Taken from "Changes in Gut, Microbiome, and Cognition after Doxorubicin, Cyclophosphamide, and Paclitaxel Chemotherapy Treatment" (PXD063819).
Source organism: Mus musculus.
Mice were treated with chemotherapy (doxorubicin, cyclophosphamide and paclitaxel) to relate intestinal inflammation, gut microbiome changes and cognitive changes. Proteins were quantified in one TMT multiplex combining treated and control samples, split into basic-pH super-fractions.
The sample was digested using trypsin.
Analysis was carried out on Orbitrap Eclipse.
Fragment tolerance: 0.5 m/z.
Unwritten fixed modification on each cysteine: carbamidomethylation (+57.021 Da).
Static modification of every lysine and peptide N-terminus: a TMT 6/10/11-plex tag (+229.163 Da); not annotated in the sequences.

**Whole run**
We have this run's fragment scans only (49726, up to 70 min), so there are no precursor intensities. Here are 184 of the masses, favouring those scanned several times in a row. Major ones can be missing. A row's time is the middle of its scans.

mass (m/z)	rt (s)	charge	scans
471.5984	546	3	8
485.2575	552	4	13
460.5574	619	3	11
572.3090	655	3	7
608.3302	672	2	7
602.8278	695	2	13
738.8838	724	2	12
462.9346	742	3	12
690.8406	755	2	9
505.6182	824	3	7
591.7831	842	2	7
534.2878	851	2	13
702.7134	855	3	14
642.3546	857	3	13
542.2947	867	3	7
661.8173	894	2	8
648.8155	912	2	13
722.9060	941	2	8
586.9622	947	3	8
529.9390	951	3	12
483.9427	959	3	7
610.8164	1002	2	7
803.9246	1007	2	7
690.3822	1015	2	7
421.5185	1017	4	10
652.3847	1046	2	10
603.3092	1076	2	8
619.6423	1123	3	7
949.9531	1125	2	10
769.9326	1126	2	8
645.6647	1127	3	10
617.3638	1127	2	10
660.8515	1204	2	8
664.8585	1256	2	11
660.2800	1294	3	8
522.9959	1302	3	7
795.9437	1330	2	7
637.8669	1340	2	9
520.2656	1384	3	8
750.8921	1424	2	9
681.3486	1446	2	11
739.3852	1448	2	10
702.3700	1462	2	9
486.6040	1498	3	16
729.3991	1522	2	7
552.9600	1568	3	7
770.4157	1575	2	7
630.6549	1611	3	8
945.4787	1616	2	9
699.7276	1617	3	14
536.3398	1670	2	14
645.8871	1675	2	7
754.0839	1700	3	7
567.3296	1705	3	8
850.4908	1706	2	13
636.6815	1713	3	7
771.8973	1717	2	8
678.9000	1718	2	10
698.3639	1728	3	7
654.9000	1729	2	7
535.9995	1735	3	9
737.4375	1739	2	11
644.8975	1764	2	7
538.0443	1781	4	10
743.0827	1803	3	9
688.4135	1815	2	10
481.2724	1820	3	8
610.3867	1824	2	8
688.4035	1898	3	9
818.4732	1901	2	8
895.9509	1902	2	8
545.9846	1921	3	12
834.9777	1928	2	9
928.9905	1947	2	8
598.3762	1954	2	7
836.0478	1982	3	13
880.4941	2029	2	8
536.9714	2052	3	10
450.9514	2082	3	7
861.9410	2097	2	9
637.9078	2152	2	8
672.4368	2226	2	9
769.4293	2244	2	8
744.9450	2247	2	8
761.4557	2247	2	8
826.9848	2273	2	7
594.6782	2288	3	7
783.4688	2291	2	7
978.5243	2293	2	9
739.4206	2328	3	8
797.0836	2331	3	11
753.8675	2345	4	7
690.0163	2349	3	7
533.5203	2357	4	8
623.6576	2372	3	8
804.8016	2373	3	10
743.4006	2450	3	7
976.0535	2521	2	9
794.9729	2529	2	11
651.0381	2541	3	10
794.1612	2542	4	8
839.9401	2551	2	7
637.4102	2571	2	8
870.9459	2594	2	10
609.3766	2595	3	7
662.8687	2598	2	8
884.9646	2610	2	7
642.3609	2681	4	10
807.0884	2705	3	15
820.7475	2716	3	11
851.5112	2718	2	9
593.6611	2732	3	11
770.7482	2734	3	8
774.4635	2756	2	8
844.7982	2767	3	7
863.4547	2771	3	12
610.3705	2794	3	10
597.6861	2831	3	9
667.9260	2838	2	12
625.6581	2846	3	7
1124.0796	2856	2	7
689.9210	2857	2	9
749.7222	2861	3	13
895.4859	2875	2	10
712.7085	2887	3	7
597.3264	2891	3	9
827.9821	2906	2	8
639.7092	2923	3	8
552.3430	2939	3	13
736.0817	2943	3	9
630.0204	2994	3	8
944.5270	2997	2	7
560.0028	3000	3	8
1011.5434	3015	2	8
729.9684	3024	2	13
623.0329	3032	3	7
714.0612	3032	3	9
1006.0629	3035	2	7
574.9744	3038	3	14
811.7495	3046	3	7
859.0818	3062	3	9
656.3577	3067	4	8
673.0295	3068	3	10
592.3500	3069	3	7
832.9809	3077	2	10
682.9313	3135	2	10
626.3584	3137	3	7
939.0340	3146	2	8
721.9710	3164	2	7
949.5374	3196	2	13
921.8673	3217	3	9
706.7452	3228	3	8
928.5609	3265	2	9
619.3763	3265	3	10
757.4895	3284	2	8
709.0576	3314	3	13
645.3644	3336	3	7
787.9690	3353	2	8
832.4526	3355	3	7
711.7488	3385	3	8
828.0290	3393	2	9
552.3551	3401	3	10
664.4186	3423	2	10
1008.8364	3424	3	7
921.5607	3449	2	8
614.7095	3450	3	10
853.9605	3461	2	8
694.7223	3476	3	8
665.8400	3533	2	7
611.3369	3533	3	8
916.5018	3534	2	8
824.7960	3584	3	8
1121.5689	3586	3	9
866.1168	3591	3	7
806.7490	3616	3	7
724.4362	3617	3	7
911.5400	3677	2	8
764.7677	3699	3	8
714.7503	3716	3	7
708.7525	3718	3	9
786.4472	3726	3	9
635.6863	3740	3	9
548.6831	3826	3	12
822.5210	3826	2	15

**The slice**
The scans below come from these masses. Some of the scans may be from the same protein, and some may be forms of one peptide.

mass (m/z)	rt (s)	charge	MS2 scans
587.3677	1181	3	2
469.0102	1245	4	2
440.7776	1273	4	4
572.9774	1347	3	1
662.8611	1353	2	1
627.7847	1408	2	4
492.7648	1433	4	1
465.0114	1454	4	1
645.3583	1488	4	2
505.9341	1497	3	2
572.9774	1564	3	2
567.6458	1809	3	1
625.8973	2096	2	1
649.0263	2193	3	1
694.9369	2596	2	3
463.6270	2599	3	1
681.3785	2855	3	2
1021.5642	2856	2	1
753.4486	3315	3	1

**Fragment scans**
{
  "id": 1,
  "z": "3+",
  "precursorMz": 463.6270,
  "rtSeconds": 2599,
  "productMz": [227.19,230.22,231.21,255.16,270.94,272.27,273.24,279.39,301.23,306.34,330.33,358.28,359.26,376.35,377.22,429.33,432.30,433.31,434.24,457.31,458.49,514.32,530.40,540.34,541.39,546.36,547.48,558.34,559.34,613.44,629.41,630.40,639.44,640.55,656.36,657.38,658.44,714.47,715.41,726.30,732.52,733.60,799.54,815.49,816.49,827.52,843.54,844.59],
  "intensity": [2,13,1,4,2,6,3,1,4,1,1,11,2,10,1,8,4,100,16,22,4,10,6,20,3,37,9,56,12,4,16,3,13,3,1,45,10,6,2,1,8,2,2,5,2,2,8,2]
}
Marked peaks:
mz,ion
301.23,b1
358.28,b2
359.26,b2 isotope
376.35,y1
377.22,y1 isotope
429.33,a3
433.31,y2
434.24,y2 isotope
457.31,b3
458.49,b3 isotope
540.34,b4-H2O
541.39,b4-H2O isotope
546.36,y3
547.48,y3 isotope
558.34,b4
559.34,b4 isotope
629.41,a5
639.44,b5-H2O
640.55,b5-H2O isotope
657.38,b5
658.44,b5 isotope
732.52,y4
733.60,y4 isotope
843.54,b6
844.59,b6 isotope
Proposed peptide: AGVTVWLGK, probability 99%

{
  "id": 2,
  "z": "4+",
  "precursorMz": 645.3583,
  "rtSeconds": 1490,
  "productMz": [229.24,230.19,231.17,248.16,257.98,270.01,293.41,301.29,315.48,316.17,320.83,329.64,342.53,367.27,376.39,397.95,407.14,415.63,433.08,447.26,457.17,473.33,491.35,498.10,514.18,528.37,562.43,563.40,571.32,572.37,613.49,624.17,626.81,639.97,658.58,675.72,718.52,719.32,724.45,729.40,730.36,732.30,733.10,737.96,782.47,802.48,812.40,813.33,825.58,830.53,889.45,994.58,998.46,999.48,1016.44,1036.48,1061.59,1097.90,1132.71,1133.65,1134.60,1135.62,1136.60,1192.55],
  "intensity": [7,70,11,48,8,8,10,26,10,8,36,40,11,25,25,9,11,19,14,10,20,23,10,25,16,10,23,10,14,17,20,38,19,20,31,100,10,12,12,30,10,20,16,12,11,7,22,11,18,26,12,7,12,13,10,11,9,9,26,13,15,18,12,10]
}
Marked peaks:
mz,ion
229.24,b2 2+
301.29,a1
376.39,y1
498.10,y4 2+
562.43,y5 2+
571.32,b3
658.58,b4
675.72,y7 2+
729.40,b5
730.36,b5 isotope
802.48,a6
825.58,y10 2+
830.53,b6
994.58,y4
1016.44,b8
1061.59,y15 2+
Proposed peptide: VQNSATVSVNPEETCKK, probability 99%

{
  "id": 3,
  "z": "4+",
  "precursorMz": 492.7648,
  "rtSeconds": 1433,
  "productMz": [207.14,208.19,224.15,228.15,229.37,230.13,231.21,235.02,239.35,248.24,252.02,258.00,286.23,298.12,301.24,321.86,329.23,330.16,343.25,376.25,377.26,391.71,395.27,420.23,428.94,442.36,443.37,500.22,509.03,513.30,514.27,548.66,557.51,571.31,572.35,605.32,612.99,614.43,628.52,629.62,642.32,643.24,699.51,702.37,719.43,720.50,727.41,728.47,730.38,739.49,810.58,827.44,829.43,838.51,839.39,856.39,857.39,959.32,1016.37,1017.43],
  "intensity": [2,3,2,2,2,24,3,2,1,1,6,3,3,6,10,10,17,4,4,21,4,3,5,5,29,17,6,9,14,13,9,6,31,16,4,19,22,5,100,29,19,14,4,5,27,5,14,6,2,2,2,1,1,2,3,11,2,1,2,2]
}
Marked peaks:
mz,ion
301.24,a1
329.23,b1
376.25,y1
377.26,y1 isotope
442.36,b2
443.37,b2 isotope
500.22,y6-NH3 2+ or y6-H2O 2+
509.03,y6 2+
513.30,b3
557.51,y7 2+
605.32,y3
628.52,b4
629.62,b4 isotope
702.37,y4-NH3
719.43,y4
720.50,y4 isotope
727.41,b5
730.38,b11-H2O 2+
739.49,b11 2+
839.39,y5-NH3
856.39,y5
857.39,y5 isotope
Proposed peptide: VLADVQPCHNNDK, probability 99%

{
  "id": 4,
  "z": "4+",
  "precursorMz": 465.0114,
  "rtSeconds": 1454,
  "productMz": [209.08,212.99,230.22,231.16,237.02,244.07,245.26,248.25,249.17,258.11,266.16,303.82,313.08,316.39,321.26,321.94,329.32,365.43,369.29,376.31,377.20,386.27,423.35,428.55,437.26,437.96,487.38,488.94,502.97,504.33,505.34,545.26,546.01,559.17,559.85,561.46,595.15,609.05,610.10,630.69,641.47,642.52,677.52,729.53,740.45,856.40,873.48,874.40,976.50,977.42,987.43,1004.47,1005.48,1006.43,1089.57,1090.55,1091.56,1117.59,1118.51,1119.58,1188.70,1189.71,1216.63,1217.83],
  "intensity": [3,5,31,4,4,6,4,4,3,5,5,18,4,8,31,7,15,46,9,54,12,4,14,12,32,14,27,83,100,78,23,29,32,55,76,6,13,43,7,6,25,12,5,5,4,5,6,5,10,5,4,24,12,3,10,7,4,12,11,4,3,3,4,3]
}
Marked peaks:
mz,ion
321.26,y3 2+
329.32,y6 3+
365.43,b4 2+
376.31,y1
377.20,y1 isotope
386.27,b1
428.55,b6-H2O 2+ or b6-NH3 2+
437.26,b6 2+
487.38,y2-NH3
502.97,b7 2+
504.33,y2
505.34,y2 isotope
559.17,b8 2+
609.05,b9 2+
641.47,y3
642.52,y3 isotope
677.52,b10 2+
729.53,b4
740.45,y4
856.40,b6-NH3
873.48,b6
976.50,a7
987.43,b7-NH3
1004.47,b7
1005.48,b7 isotope
1089.57,a8
1117.59,b8
1216.63,b9
1217.83,b9 isotope
Proposed peptide: RMPDGSMLVHQK, probability 99%

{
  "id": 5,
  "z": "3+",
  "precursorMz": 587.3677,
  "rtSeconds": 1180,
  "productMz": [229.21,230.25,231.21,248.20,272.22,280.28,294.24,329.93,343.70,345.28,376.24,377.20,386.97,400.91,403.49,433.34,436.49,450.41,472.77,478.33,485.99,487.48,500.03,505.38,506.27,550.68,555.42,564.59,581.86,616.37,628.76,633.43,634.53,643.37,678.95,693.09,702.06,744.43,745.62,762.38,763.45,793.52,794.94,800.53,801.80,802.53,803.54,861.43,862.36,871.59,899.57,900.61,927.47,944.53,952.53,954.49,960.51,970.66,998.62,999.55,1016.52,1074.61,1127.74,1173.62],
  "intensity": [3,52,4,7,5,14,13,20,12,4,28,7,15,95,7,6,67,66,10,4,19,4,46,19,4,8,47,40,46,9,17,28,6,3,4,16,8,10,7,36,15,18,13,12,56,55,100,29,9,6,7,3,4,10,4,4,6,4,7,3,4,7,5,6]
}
Marked peaks:
mz,ion
294.24,b1 2+
343.70,b2 2+
376.24,y1
377.20,y1 isotope
400.91,b3 2+
450.41,b4 2+
500.03,b5 2+
505.38,y2
506.27,y2 isotope
555.42,b6-H2O 2+
564.59,b6 2+
616.37,y3-NH3
628.76,b7 2+
633.43,y3
634.53,y3 isotope
693.09,b8 2+
762.38,y4
763.45,y4 isotope
800.53,b3
861.43,y5
862.36,y5 isotope
899.57,b4
900.61,b4 isotope
960.51,y6
998.62,b5
999.55,b5 isotope
1074.61,y7
1127.74,b6
1173.62,y8
Proposed peptide: KVNVVEQEK, probability 99%

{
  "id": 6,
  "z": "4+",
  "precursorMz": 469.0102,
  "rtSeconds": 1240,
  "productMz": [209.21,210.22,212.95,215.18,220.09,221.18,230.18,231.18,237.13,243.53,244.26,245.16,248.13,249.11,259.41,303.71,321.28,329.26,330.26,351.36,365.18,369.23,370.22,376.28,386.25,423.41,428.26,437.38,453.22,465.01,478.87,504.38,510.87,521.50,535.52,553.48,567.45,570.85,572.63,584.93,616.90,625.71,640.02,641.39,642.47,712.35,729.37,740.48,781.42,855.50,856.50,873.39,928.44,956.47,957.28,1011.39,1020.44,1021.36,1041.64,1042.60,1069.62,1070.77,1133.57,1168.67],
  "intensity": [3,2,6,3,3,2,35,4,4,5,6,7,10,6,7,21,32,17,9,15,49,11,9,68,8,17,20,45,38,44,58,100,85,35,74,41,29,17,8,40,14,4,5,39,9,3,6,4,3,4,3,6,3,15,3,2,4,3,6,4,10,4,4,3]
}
Against scan 4, this peptide measures about 16.00 Da heavier. The peaks in common include that scan's b4 2+, b6, b6 2+, y1, y2, y3, y3 2+ and y4. Moved by the same mass, divided by the ion's charge: scan 4's b7 to 1020.44, b7 2+ to 510.87, b8 to 1133.57, b8 2+ to 567.45, b9 2+ to 616.90.
Marked peaks:
mz,ion
259.41,b2 2+
321.28,y3 2+
365.18,b4 2+
376.28,y1
386.25,b1
428.26,b6-H2O 2+
437.38,b6 2+
453.22,y10 3+
504.38,y2
510.87,b7 2+
567.45,b8 2+
616.90,b9 2+
641.39,y3
642.47,y3 isotope
712.35,b4-NH3
729.37,b4
740.48,y4
855.50,b6-H2O
873.39,b6
1020.44,b7
1021.36,b7 isotope
1069.62,y7-H2O
1070.77,y7-H2O isotope
1133.57,b8
Proposed peptide: RMPDGSM(+15.99)LVHQK, probability 99%

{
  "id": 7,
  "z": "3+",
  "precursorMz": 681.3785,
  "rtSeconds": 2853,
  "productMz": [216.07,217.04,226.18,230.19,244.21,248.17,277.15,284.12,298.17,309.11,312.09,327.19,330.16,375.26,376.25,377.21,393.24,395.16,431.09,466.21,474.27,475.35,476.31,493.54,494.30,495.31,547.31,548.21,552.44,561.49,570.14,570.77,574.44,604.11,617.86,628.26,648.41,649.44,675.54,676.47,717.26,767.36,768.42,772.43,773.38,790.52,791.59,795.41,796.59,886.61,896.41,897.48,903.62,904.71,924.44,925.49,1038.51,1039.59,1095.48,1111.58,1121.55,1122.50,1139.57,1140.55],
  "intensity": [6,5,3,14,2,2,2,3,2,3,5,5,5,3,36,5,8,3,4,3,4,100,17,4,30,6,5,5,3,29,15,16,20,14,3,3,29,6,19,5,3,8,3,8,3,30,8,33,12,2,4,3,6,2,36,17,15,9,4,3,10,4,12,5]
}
Marked peaks:
mz,ion
376.25,y1
377.21,y1 isotope
393.24,b1
466.21,a2
475.35,y2
494.30,b2
495.31,b2 isotope
561.49,b8-H2O 2+
570.77,b8 2+
574.44,y3
617.86,b9-H2O 2+
648.41,b4
649.44,b4 isotope
767.36,a5
790.52,y5
791.59,y5 isotope
795.41,b5
796.59,b5 isotope
886.61,y6-NH3
903.62,y6
904.71,y6 isotope
924.44,b6
925.49,b6 isotope
1038.51,b7
1039.59,b7 isotope
1121.55,b8-H2O
1139.57,b8
1140.55,b8 isotope
Proposed peptide: YTPGFENTLDTVVK, probability 99%

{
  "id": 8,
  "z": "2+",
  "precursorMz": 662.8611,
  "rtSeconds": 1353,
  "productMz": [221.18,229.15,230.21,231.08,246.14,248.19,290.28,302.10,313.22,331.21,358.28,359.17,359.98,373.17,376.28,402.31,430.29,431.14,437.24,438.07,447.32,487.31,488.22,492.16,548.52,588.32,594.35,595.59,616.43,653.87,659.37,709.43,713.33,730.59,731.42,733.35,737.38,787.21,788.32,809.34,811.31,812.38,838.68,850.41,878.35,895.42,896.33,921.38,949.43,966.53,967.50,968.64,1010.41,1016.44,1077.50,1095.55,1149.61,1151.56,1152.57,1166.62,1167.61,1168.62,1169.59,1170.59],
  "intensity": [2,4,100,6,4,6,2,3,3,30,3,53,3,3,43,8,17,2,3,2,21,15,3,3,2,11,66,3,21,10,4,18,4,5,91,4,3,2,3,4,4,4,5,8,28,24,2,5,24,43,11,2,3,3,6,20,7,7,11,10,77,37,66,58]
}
Marked peaks:
mz,ion
331.21,a1
358.28,y1-H2O
359.17,b1
359.98,b1 isotope
376.28,y1
402.31,a2
430.29,b2
431.14,b2 isotope
447.32,y2
487.31,b3
488.22,b3 isotope
588.32,a4
594.35,y3
616.43,b4
653.87,precursor-H2O 2+
709.43,y4
713.33,b5-H2O
731.42,b5
850.41,a6
878.35,b6
895.42,y6
896.33,y6 isotope
949.43,b7
966.53,y7
967.50,y7 isotope
Proposed peptide: EAGEDFAK, probability 99%

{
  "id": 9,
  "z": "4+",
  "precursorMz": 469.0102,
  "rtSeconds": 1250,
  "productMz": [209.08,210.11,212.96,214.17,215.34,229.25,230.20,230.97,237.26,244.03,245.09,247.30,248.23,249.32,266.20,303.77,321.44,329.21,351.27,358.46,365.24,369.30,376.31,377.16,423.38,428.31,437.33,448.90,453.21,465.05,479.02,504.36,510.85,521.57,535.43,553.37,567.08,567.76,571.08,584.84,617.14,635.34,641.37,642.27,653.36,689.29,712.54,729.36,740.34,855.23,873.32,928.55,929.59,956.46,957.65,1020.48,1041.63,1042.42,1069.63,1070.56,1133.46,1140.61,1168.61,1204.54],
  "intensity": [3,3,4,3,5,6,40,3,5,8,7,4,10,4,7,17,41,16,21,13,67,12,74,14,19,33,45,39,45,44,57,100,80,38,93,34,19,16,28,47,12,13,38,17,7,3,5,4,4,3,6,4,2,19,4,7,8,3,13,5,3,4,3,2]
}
The same precursor as scan 6 and at about the same time. Shared peaks include that scan's b8, b8 2+, b9 2+, y1, y2, y3, y3 2+ and y10 3+.
Marked peaks:
mz,ion
321.44,y3 2+
358.46,a1 or y1-H2O
365.24,b4 2+
376.31,y1
377.16,y1 isotope
428.31,b6-H2O 2+
437.33,b6 2+
453.21,y10 3+
504.36,y2
510.85,b7 2+
567.08,b8 2+
617.14,b9 2+
641.37,y3
642.27,y3 isotope
729.36,b4
873.32,b6
1020.48,b7
1069.63,y7-H2O
1070.56,y7-H2O isotope
1133.46,b8
Proposed peptide: RMPDGSM(+15.99)LVHQK, probability 99%

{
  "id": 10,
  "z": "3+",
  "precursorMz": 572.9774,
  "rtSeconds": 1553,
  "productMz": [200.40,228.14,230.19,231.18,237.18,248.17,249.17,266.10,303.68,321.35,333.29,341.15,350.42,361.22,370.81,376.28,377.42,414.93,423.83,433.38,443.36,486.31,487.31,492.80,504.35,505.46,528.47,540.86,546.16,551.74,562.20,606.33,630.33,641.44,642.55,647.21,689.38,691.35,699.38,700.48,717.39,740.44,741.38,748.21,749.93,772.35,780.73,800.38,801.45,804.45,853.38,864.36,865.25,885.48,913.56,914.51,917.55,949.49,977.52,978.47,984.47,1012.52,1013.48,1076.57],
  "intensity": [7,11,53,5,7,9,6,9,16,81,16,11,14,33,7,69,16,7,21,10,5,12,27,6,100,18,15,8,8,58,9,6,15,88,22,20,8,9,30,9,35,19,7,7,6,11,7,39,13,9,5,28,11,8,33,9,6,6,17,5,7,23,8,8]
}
Relative to scan 6, this peptide measures about 156.10 Da lighter. The peaks in common include scan 6's y1, y2, y3, y3 2+ and y4. Shifted by that mass: scan 6's b6 to 717.39 (b5 here), b7 to 864.36 (b6 here), b8 to 977.52 (b7 here).
Marked peaks:
mz,ion
321.35,y3 2+
333.29,a1
350.42,b5-H2O 2+
361.22,b1
370.81,y4 2+
376.28,y1
377.42,y1 isotope
423.83,b6-H2O 2+
486.31,y2-H2O
487.31,y2-NH3
504.35,y2
505.46,y2 isotope
630.33,b4 or y9 2+
641.44,y3
642.55,y3 isotope
699.38,b5-H2O
700.48,b5-H2O isotope
717.39,b5
740.44,y4
741.38,y4 isotope
864.36,b6
865.25,b6 isotope
977.52,b7
978.47,b7 isotope
1076.57,b8
Proposed peptide: MPDGSM(+15.99)LVHQK, probability 95%

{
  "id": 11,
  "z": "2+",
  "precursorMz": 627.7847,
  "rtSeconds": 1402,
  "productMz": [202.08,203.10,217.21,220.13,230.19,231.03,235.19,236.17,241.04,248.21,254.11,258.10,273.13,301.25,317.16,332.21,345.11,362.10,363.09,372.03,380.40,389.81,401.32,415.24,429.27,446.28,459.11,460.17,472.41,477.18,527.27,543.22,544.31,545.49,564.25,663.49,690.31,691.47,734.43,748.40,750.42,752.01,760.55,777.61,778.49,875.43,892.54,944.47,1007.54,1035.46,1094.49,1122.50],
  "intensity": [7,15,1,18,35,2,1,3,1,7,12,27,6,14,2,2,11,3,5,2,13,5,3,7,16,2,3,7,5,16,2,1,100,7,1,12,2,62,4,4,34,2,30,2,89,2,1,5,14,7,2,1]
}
Marked peaks:
mz,ion
202.08,y2-H2O
203.10,y2-NH3
220.13,y2
273.13,a1
301.25,b1
362.10,y3-H2O
363.09,y3-NH3
401.32,a2
429.27,b2
459.11,y4-H2O
460.17,y4-NH3
477.18,y4
527.27,b3-NH3
544.31,b3
545.49,b3 isotope
663.49,a4
691.47,b4
750.42,a5
760.55,b5-H2O
778.49,b5
1007.54,a7
1035.46,b7
1122.50,b8
Proposed peptide: AQDFSPCSN, probability 99%

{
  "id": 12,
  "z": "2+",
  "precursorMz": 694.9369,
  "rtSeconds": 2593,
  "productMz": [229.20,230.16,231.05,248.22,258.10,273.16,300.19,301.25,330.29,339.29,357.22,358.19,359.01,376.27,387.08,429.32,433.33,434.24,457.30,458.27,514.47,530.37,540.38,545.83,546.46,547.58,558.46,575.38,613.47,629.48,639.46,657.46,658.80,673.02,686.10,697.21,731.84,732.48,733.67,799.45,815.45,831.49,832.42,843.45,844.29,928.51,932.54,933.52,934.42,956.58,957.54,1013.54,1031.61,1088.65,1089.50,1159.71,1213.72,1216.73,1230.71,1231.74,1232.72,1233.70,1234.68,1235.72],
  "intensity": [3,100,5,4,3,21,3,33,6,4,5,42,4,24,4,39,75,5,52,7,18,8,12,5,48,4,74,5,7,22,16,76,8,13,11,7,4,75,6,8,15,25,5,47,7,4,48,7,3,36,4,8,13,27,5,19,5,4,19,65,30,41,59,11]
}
The same neutral mass as scan 1, at another charge and at about the same time. Shared peaks include scan 1's b3, b4, b5, b6, y1, y2, y3 and y4.
Marked peaks:
mz,ion
273.16,a1
301.25,b1
330.29,a2
358.19,b2
359.01,b2 isotope
376.27,y1
429.32,a3
433.33,y2
434.24,y2 isotope
457.30,b3
458.27,b3 isotope
530.37,a4
540.38,b4-H2O
546.46,y3
547.58,y3 isotope
558.46,b4
629.48,a5
639.46,b5-H2O
657.46,b5
686.10,precursor-H2O 2+
732.48,y4
733.67,y4 isotope
831.49,y5
832.42,y5 isotope
843.45,b6
844.29,b6 isotope
928.51,a7
932.54,y6
933.52,y6 isotope
956.58,b7
957.54,b7 isotope
1013.54,b8
1031.61,y7
1088.65,y8
1089.50,y8 isotope
Proposed peptide: AGVTVWLGK, probability 99%

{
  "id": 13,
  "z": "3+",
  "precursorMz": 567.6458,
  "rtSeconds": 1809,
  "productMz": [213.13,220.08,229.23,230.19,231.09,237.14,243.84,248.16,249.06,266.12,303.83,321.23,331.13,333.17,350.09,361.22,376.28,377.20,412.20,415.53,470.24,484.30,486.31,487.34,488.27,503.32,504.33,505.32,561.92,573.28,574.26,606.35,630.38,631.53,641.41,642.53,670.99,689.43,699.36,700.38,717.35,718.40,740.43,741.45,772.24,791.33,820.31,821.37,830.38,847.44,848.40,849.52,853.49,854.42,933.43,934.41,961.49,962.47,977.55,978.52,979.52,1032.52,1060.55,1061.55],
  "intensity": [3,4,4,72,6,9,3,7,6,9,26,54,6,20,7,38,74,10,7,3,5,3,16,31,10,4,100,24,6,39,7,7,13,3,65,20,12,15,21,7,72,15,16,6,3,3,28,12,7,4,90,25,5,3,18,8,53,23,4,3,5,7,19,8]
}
Relative to scan 10, the neutral mass is about 15.99 Da lighter. Shared peaks include scan 10's b1, b5, y1, y2, y3, y3 2+ and y4. Shifted by that mass: that scan's b6 to 848.40, b7 to 961.49, b8 to 1060.55.
Marked peaks:
mz,ion
321.23,y3 2+
333.17,a1
361.22,b1
376.28,y1
377.20,y1 isotope
486.31,y2-H2O
487.34,y2-NH3
488.27,y2-NH3 isotope
504.33,y2
505.32,y2 isotope
573.28,b3
574.26,b3 isotope
630.38,b4
631.53,b4 isotope
641.41,y3
642.53,y3 isotope
670.99,y10 2+
699.36,b5-H2O
700.38,b5-H2O isotope
717.35,b5
718.40,b5 isotope
740.43,y4
741.45,y4 isotope
830.38,b6-H2O
848.40,b6
849.52,b6 isotope
853.49,y5
854.42,y5 isotope
961.49,b7
962.47,b7 isotope
1060.55,b8
1061.55,b8 isotope
Proposed peptide: MPDGSMLVHQK, probability 99%

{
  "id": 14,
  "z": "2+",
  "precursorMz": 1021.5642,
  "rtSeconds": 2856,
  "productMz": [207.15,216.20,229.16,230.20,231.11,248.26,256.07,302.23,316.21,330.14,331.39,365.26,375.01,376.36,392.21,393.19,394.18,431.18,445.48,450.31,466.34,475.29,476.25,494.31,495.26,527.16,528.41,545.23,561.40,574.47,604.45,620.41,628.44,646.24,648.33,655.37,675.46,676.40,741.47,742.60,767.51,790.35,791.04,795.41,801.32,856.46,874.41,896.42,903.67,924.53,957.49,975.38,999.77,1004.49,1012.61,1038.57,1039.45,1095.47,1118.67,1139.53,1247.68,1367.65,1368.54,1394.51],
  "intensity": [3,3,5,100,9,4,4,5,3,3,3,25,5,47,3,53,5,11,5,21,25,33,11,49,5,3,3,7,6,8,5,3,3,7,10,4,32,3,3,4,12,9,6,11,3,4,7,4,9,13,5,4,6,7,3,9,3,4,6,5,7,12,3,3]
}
The same neutral mass as scan 7, in a different charge state and at about the same time. Shared peaks include that scan's b6, b7, b8, y1, y2, y3, y5 and y6.
Marked peaks:
mz,ion
365.26,a1
376.36,y1
393.19,b1
394.18,b1 isotope
466.34,a2
475.29,y2
494.31,b2
495.26,b2 isotope
574.47,y3
620.41,a4
648.33,b4
675.46,y4
676.40,y4 isotope
767.51,a5
790.35,y5
795.41,b5
896.42,a6
903.67,y6
924.53,b6
1012.61,precursor-H2O 2+
1038.57,b7
1039.45,b7 isotope
1118.67,y8
1139.53,b8
1247.68,y9
1367.65,b10
1368.54,b10 isotope
Proposed peptide: YTPGFENTLDTVVK, probability 99%

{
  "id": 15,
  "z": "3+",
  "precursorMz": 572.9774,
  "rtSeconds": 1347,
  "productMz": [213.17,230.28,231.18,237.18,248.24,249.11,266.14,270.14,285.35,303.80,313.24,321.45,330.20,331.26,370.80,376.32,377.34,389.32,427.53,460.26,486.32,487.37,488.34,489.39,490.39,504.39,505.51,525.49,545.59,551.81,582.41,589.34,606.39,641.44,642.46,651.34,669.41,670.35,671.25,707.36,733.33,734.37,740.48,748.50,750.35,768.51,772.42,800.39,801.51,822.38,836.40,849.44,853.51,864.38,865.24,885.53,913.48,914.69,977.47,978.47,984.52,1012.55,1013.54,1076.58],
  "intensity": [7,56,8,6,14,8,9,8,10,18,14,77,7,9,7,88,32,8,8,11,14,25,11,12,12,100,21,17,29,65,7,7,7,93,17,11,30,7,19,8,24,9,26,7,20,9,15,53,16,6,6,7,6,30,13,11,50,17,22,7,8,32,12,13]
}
Same precursor as scan 10, but 3 min earlier. A modification may sit on another residue here, which would move the fragments between the two sites. The peaks in common include scan 10's b7, b8, y1, y2, y3, y3 2+, y4 and y4 2+.
Marked peaks:
mz,ion
285.35,y5 3+
321.45,y3 2+
370.80,y4 2+
376.32,y1
377.34,y1 isotope
427.53,y5 2+
486.32,y2-H2O
487.37,y2-NH3
488.34,y2-NH3 isotope
489.39,b7 2+
504.39,y2
505.51,y2 isotope
589.34,b3
641.44,y3
642.46,y3 isotope
671.25,b10 2+ or y10 2+
733.33,b5
734.37,b5 isotope
740.48,y4
853.51,y5
864.38,b6
865.24,b6 isotope
977.47,b7
978.47,b7 isotope
984.52,y6
1076.58,b8
Proposed peptide: M(+15.99)PDGSMLVHQK, probability 99%

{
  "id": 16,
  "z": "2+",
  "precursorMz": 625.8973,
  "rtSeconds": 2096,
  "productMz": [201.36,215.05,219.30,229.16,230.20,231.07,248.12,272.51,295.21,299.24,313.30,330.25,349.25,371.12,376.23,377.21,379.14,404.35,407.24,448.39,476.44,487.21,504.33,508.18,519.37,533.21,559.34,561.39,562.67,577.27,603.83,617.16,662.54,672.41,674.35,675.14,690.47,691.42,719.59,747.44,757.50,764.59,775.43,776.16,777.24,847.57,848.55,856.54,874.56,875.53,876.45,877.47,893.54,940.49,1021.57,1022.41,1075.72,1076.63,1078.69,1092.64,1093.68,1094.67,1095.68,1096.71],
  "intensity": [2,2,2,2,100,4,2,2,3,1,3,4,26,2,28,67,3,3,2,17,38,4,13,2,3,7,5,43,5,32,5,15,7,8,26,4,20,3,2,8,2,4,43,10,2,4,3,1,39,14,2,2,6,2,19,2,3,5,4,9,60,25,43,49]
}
Marked peaks:
mz,ion
349.25,a1
376.23,y1
377.21,b1
448.39,a2
476.44,b2
487.21,y2-NH3
504.33,y2
559.34,b3-H2O
561.39,y3
577.27,b3
617.16,precursor-H2O 2+
672.41,b4-H2O
674.35,y4
690.47,b4
691.42,b4 isotope
747.44,b5
757.50,y5-H2O
775.43,y5
847.57,a6
856.54,y6-H2O
874.56,y6
875.53,b6
876.45,b6 isotope
Proposed peptide: FVTLGQK, probability 99%

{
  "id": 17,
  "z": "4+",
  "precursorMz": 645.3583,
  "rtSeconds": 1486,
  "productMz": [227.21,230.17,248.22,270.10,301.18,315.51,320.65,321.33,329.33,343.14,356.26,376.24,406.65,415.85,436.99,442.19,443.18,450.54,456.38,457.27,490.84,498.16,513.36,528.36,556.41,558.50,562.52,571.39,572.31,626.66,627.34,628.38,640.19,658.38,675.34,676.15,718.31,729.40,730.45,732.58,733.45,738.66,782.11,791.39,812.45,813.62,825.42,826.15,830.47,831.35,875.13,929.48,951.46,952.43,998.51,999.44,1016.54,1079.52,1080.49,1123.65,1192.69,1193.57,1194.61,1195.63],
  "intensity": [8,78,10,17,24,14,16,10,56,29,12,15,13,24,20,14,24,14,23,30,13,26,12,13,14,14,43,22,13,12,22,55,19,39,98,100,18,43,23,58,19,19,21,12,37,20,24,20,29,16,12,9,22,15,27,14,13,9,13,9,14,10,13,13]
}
The same precursor as scan 2 and at about the same time. Recurring here: that scan's b4, b5, b6, b8, y1, y5 2+, y7 2+ and y10 2+.
Marked peaks:
mz,ion
301.18,a1
329.33,b1
376.24,y1
457.27,b2
558.50,b9 2+
562.52,y5 2+
571.39,b3
658.38,b4
675.34,y7 2+
729.40,b5
730.45,b5 isotope
732.58,y8 2+
782.11,y9 2+
812.45,b6-H2O
813.62,b6-H2O isotope
825.42,y10 2+
830.47,b6
831.35,b6 isotope
875.13,y11 2+
929.48,b7
998.51,b8-H2O
999.44,b8-H2O isotope
1016.54,b8
1123.65,y5
Proposed peptide: VQNSATVSVNPEETCKK, probability 99%

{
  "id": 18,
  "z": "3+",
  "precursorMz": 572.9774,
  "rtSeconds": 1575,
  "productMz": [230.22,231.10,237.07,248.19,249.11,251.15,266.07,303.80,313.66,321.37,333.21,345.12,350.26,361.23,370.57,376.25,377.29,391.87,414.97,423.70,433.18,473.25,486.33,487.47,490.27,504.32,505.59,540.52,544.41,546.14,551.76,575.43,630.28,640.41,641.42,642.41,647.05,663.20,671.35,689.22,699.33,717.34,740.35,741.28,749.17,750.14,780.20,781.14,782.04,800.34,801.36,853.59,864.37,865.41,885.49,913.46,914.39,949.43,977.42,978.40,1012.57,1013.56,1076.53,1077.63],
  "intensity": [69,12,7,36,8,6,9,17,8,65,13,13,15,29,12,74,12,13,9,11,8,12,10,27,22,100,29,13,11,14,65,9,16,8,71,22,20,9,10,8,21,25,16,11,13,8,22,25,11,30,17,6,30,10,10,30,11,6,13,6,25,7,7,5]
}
The same precursor as scan 10 and at about the same time. The peaks in common include scan 10's b6, b7, b8, y1, y2, y3, y3 2+ and y4.
Marked peaks:
mz,ion
321.37,y3 2+
333.21,a1
350.26,b5-H2O 2+
361.23,b1
376.25,y1
377.29,y1 isotope
423.70,b6-H2O 2+
433.18,b6 2+
486.33,y2-H2O
504.32,y2
544.41,y7 2+
630.28,b4 or y9 2+
641.42,y3
642.41,y3 isotope
671.35,b10 2+
699.33,b5-H2O
717.34,b5
740.35,y4
853.59,y5
864.37,b6
865.41,b6 isotope
949.43,a7
977.42,b7
978.40,b7 isotope
1076.53,b8
1077.63,b8 isotope
Proposed peptide: MPDGSM(+15.99)LVHQK, probability 99%

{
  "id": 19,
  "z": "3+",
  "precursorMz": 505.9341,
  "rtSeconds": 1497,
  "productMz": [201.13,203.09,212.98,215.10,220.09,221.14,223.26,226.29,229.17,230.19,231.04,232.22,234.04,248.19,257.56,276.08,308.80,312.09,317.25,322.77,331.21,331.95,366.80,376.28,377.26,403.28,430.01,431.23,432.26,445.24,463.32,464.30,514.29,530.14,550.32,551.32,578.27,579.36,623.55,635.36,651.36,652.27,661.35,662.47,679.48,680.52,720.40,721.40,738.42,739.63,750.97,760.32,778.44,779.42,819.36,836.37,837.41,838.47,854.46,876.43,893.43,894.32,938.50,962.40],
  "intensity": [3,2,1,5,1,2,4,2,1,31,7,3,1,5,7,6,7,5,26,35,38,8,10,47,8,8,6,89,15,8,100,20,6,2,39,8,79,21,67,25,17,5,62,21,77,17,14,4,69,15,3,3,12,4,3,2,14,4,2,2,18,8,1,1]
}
Marked peaks:
mz,ion
312.09,y3 2+
317.25,b1
331.21,b4-H2O 2+
376.28,y1
377.26,y1 isotope
403.28,a2
431.23,b2
432.26,b2 isotope
445.24,y2-H2O
463.32,y2
464.30,y2 isotope
550.32,a3
578.27,b3
579.36,b3 isotope
661.35,b4-H2O
662.47,b4-H2O isotope
679.48,b4
680.52,b4 isotope
720.40,y4-H2O
738.42,y4
778.44,b5
779.42,b5 isotope
837.41,y5
838.47,y5 isotope
893.43,b6
894.32,b6 isotope
938.50,y6
Proposed peptide: SNFTVDCSK, probability 80%; or NSFTVDCSK, probability 10%

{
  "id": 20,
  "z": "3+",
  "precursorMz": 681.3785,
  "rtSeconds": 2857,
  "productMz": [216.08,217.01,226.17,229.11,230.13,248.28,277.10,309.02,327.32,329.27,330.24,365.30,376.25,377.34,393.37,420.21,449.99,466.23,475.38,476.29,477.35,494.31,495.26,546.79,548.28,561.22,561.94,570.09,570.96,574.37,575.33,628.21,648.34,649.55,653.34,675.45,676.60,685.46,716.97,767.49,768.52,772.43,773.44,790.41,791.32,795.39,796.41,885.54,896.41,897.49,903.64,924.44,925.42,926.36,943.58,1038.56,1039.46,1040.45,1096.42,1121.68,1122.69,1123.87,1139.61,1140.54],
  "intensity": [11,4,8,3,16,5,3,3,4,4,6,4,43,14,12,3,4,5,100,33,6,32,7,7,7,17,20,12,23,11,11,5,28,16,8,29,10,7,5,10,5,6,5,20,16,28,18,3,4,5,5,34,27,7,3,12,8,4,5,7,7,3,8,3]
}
The same precursor as scan 7 and at about the same time. The peaks in common include scan 7's b6, b7, b8, y1, y2, y3, y5 and y6.
Marked peaks:
mz,ion
365.30,a1
376.25,y1
377.34,y1 isotope
466.23,a2
475.38,y2
476.29,y2 isotope
494.31,b2
495.26,b2 isotope
561.22,b8-H2O 2+
570.09,b8 2+
574.37,y3
648.34,b4
675.45,y4
676.60,y4 isotope
767.49,a5
772.43,y5-H2O
790.41,y5
795.39,b5
796.41,b5 isotope
885.54,y6-H2O
896.41,a6
903.64,y6
924.44,b6
1038.56,b7
1039.46,b7 isotope
1139.61,b8
1140.54,b8 isotope
Proposed peptide: YTPGFENTLDTVVK, probability 99%

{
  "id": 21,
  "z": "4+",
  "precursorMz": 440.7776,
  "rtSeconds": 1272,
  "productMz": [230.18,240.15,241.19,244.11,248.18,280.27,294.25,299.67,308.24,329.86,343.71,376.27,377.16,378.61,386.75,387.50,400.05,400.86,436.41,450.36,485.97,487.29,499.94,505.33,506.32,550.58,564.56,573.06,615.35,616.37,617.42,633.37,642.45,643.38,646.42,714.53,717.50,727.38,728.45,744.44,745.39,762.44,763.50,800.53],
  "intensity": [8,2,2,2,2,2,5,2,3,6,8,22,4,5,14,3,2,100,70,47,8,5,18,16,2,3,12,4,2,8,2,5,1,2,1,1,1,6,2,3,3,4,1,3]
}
The same neutral mass as scan 5, in a different charge state, but 2 min later. Shared peaks include that scan's b3 2+, b4 2+, b5 2+, b6 2+, y1, y2, y3 and y4.
Marked peaks:
mz,ion
294.25,b1 2+
343.71,b2 2+
376.27,y1
377.16,y1 isotope
400.86,b3 2+
436.41,precursor-H2O 4+
450.36,b4 2+
487.29,y2-H2O
499.94,b5 2+
505.33,y2
506.32,y2 isotope
564.56,b6 2+
616.37,y3-NH3
617.42,y3-NH3 isotope
633.37,y3
744.44,y4-H2O
762.44,y4
763.50,y4 isotope
800.53,b3
Proposed peptide: KVNVVEQEK, probability 99%

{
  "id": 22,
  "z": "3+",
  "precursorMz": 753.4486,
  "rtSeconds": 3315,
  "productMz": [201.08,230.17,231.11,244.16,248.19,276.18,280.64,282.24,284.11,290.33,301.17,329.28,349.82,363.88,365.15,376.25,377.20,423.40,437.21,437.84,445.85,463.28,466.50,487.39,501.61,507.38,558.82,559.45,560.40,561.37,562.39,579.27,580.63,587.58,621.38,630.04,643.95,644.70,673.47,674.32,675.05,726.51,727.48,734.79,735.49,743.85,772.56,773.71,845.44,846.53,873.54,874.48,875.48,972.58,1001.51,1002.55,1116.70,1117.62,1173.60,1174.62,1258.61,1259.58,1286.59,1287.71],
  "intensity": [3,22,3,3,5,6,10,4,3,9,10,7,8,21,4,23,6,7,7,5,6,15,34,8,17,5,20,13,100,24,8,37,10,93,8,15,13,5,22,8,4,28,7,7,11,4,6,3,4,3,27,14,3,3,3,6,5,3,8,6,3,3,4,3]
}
Marked peaks:
mz,ion
280.64,y3 2+
290.33,b3 2+
301.17,a1
329.28,b1
363.88,b4 2+
376.25,y1
377.20,y1 isotope
463.28,y2
466.50,b2
501.61,b6 2+
558.82,b7 2+
560.40,y3
579.27,b3
587.58,b8 2+
643.95,b9 2+
673.47,y4
674.32,y4 isotope
726.51,b4
727.48,b4 isotope
743.85,b11 2+
772.56,y5
773.71,y5 isotope
873.54,y6 or b5
972.58,y7
1001.51,b6
1116.70,b7
1117.62,b7 isotope
1173.60,b8
1174.62,b8 isotope
1286.59,b9
1287.71,b9 isotope
Proposed peptide: VHIFFQDGLVTVIPSK, probability 99%

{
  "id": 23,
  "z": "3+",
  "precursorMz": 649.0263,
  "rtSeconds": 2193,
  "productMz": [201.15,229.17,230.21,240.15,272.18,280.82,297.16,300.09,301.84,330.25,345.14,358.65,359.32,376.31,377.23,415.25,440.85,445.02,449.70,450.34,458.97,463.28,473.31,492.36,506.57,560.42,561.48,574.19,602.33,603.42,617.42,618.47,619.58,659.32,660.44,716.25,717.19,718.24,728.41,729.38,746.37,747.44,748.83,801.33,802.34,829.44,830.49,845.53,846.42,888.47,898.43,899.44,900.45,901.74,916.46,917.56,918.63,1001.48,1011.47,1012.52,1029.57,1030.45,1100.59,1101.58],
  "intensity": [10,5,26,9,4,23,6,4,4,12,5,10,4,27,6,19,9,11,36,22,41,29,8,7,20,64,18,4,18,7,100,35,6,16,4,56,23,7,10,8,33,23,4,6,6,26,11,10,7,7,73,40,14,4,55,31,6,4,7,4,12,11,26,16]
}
Marked peaks:
mz,ion
280.82,y3 2+
330.25,b5 2+
345.14,b1
358.65,b6 2+
359.32,y1-NH3
376.31,y1
377.23,y1 isotope
415.25,b7 2+
449.70,b8-H2O 2+
458.97,b8 2+ or y7 2+
463.28,y2
473.31,b3
560.42,y3
561.48,y3 isotope
602.33,b4
603.42,b4 isotope
617.42,y4
618.47,y4 isotope
659.32,b5
660.44,b5 isotope
716.25,b6
717.19,b6 isotope
746.37,y5
829.44,b7
830.49,b7 isotope
845.53,y6
898.43,b8-H2O or y7-H2O
916.46,y7 or b8
1029.57,b9 or y8
1100.59,b10
1101.58,b10 isotope
Proposed peptide: DAGEGGLSLAVEGPSK, probability 99%

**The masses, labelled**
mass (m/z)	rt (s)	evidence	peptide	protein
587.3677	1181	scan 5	KVNVVEQEK	Eno1
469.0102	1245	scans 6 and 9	RMPDGSM(+15.99)LVHQK	Fcgbp
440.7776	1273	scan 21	KVNVVEQEK	Eno1
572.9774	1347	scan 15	M(+15.99)PDGSMLVHQK	Fcgbp
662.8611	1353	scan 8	EAGEDFAK	Muc17
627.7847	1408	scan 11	AQDFSPCSN	Fcgbp
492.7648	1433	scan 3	VLADVQPCHNNDK	Fcgbp
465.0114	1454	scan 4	RMPDGSMLVHQK	Fcgbp
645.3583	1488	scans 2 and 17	VQNSATVSVNPEETCKK	Muc17
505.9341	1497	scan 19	SNFTVDCSK (uncertain)	Flna, if the peptide is right
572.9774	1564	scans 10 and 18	MPDGSM(+15.99)LVHQK	Fcgbp
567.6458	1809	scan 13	MPDGSMLVHQK	Fcgbp
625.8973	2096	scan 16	FVTLGQK	Muc17
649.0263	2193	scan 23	DAGEGGLSLAVEGPSK	Flnc
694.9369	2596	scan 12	AGVTVWLGK	Fcgbp
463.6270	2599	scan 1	AGVTVWLGK	Fcgbp
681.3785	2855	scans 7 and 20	YTPGFENTLDTVVK	Muc17
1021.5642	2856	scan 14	YTPGFENTLDTVVK	Muc17
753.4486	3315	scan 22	VHIFFQDGLVTVIPSK	Fcgbp

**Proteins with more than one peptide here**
- Scans 1, 3, 4, 6, 9, 10, 11, 12, 13, 15, 18 and 22: 6 peptides of Mucin-2 (Fcgbp, E9Q9C6). These scans cover residues 2455-2467, 2472-2487, 2510-2530 and 2575-2583 of its 2583 residues.
- Scans 2, 7, 8, 14, 16, 17 and 20: 4 peptides of Mucin 17, cell surface associated (Muc17, E9PWP7). These scans cover residues 4260-4273 and 4307-4338 of its 4499 residues.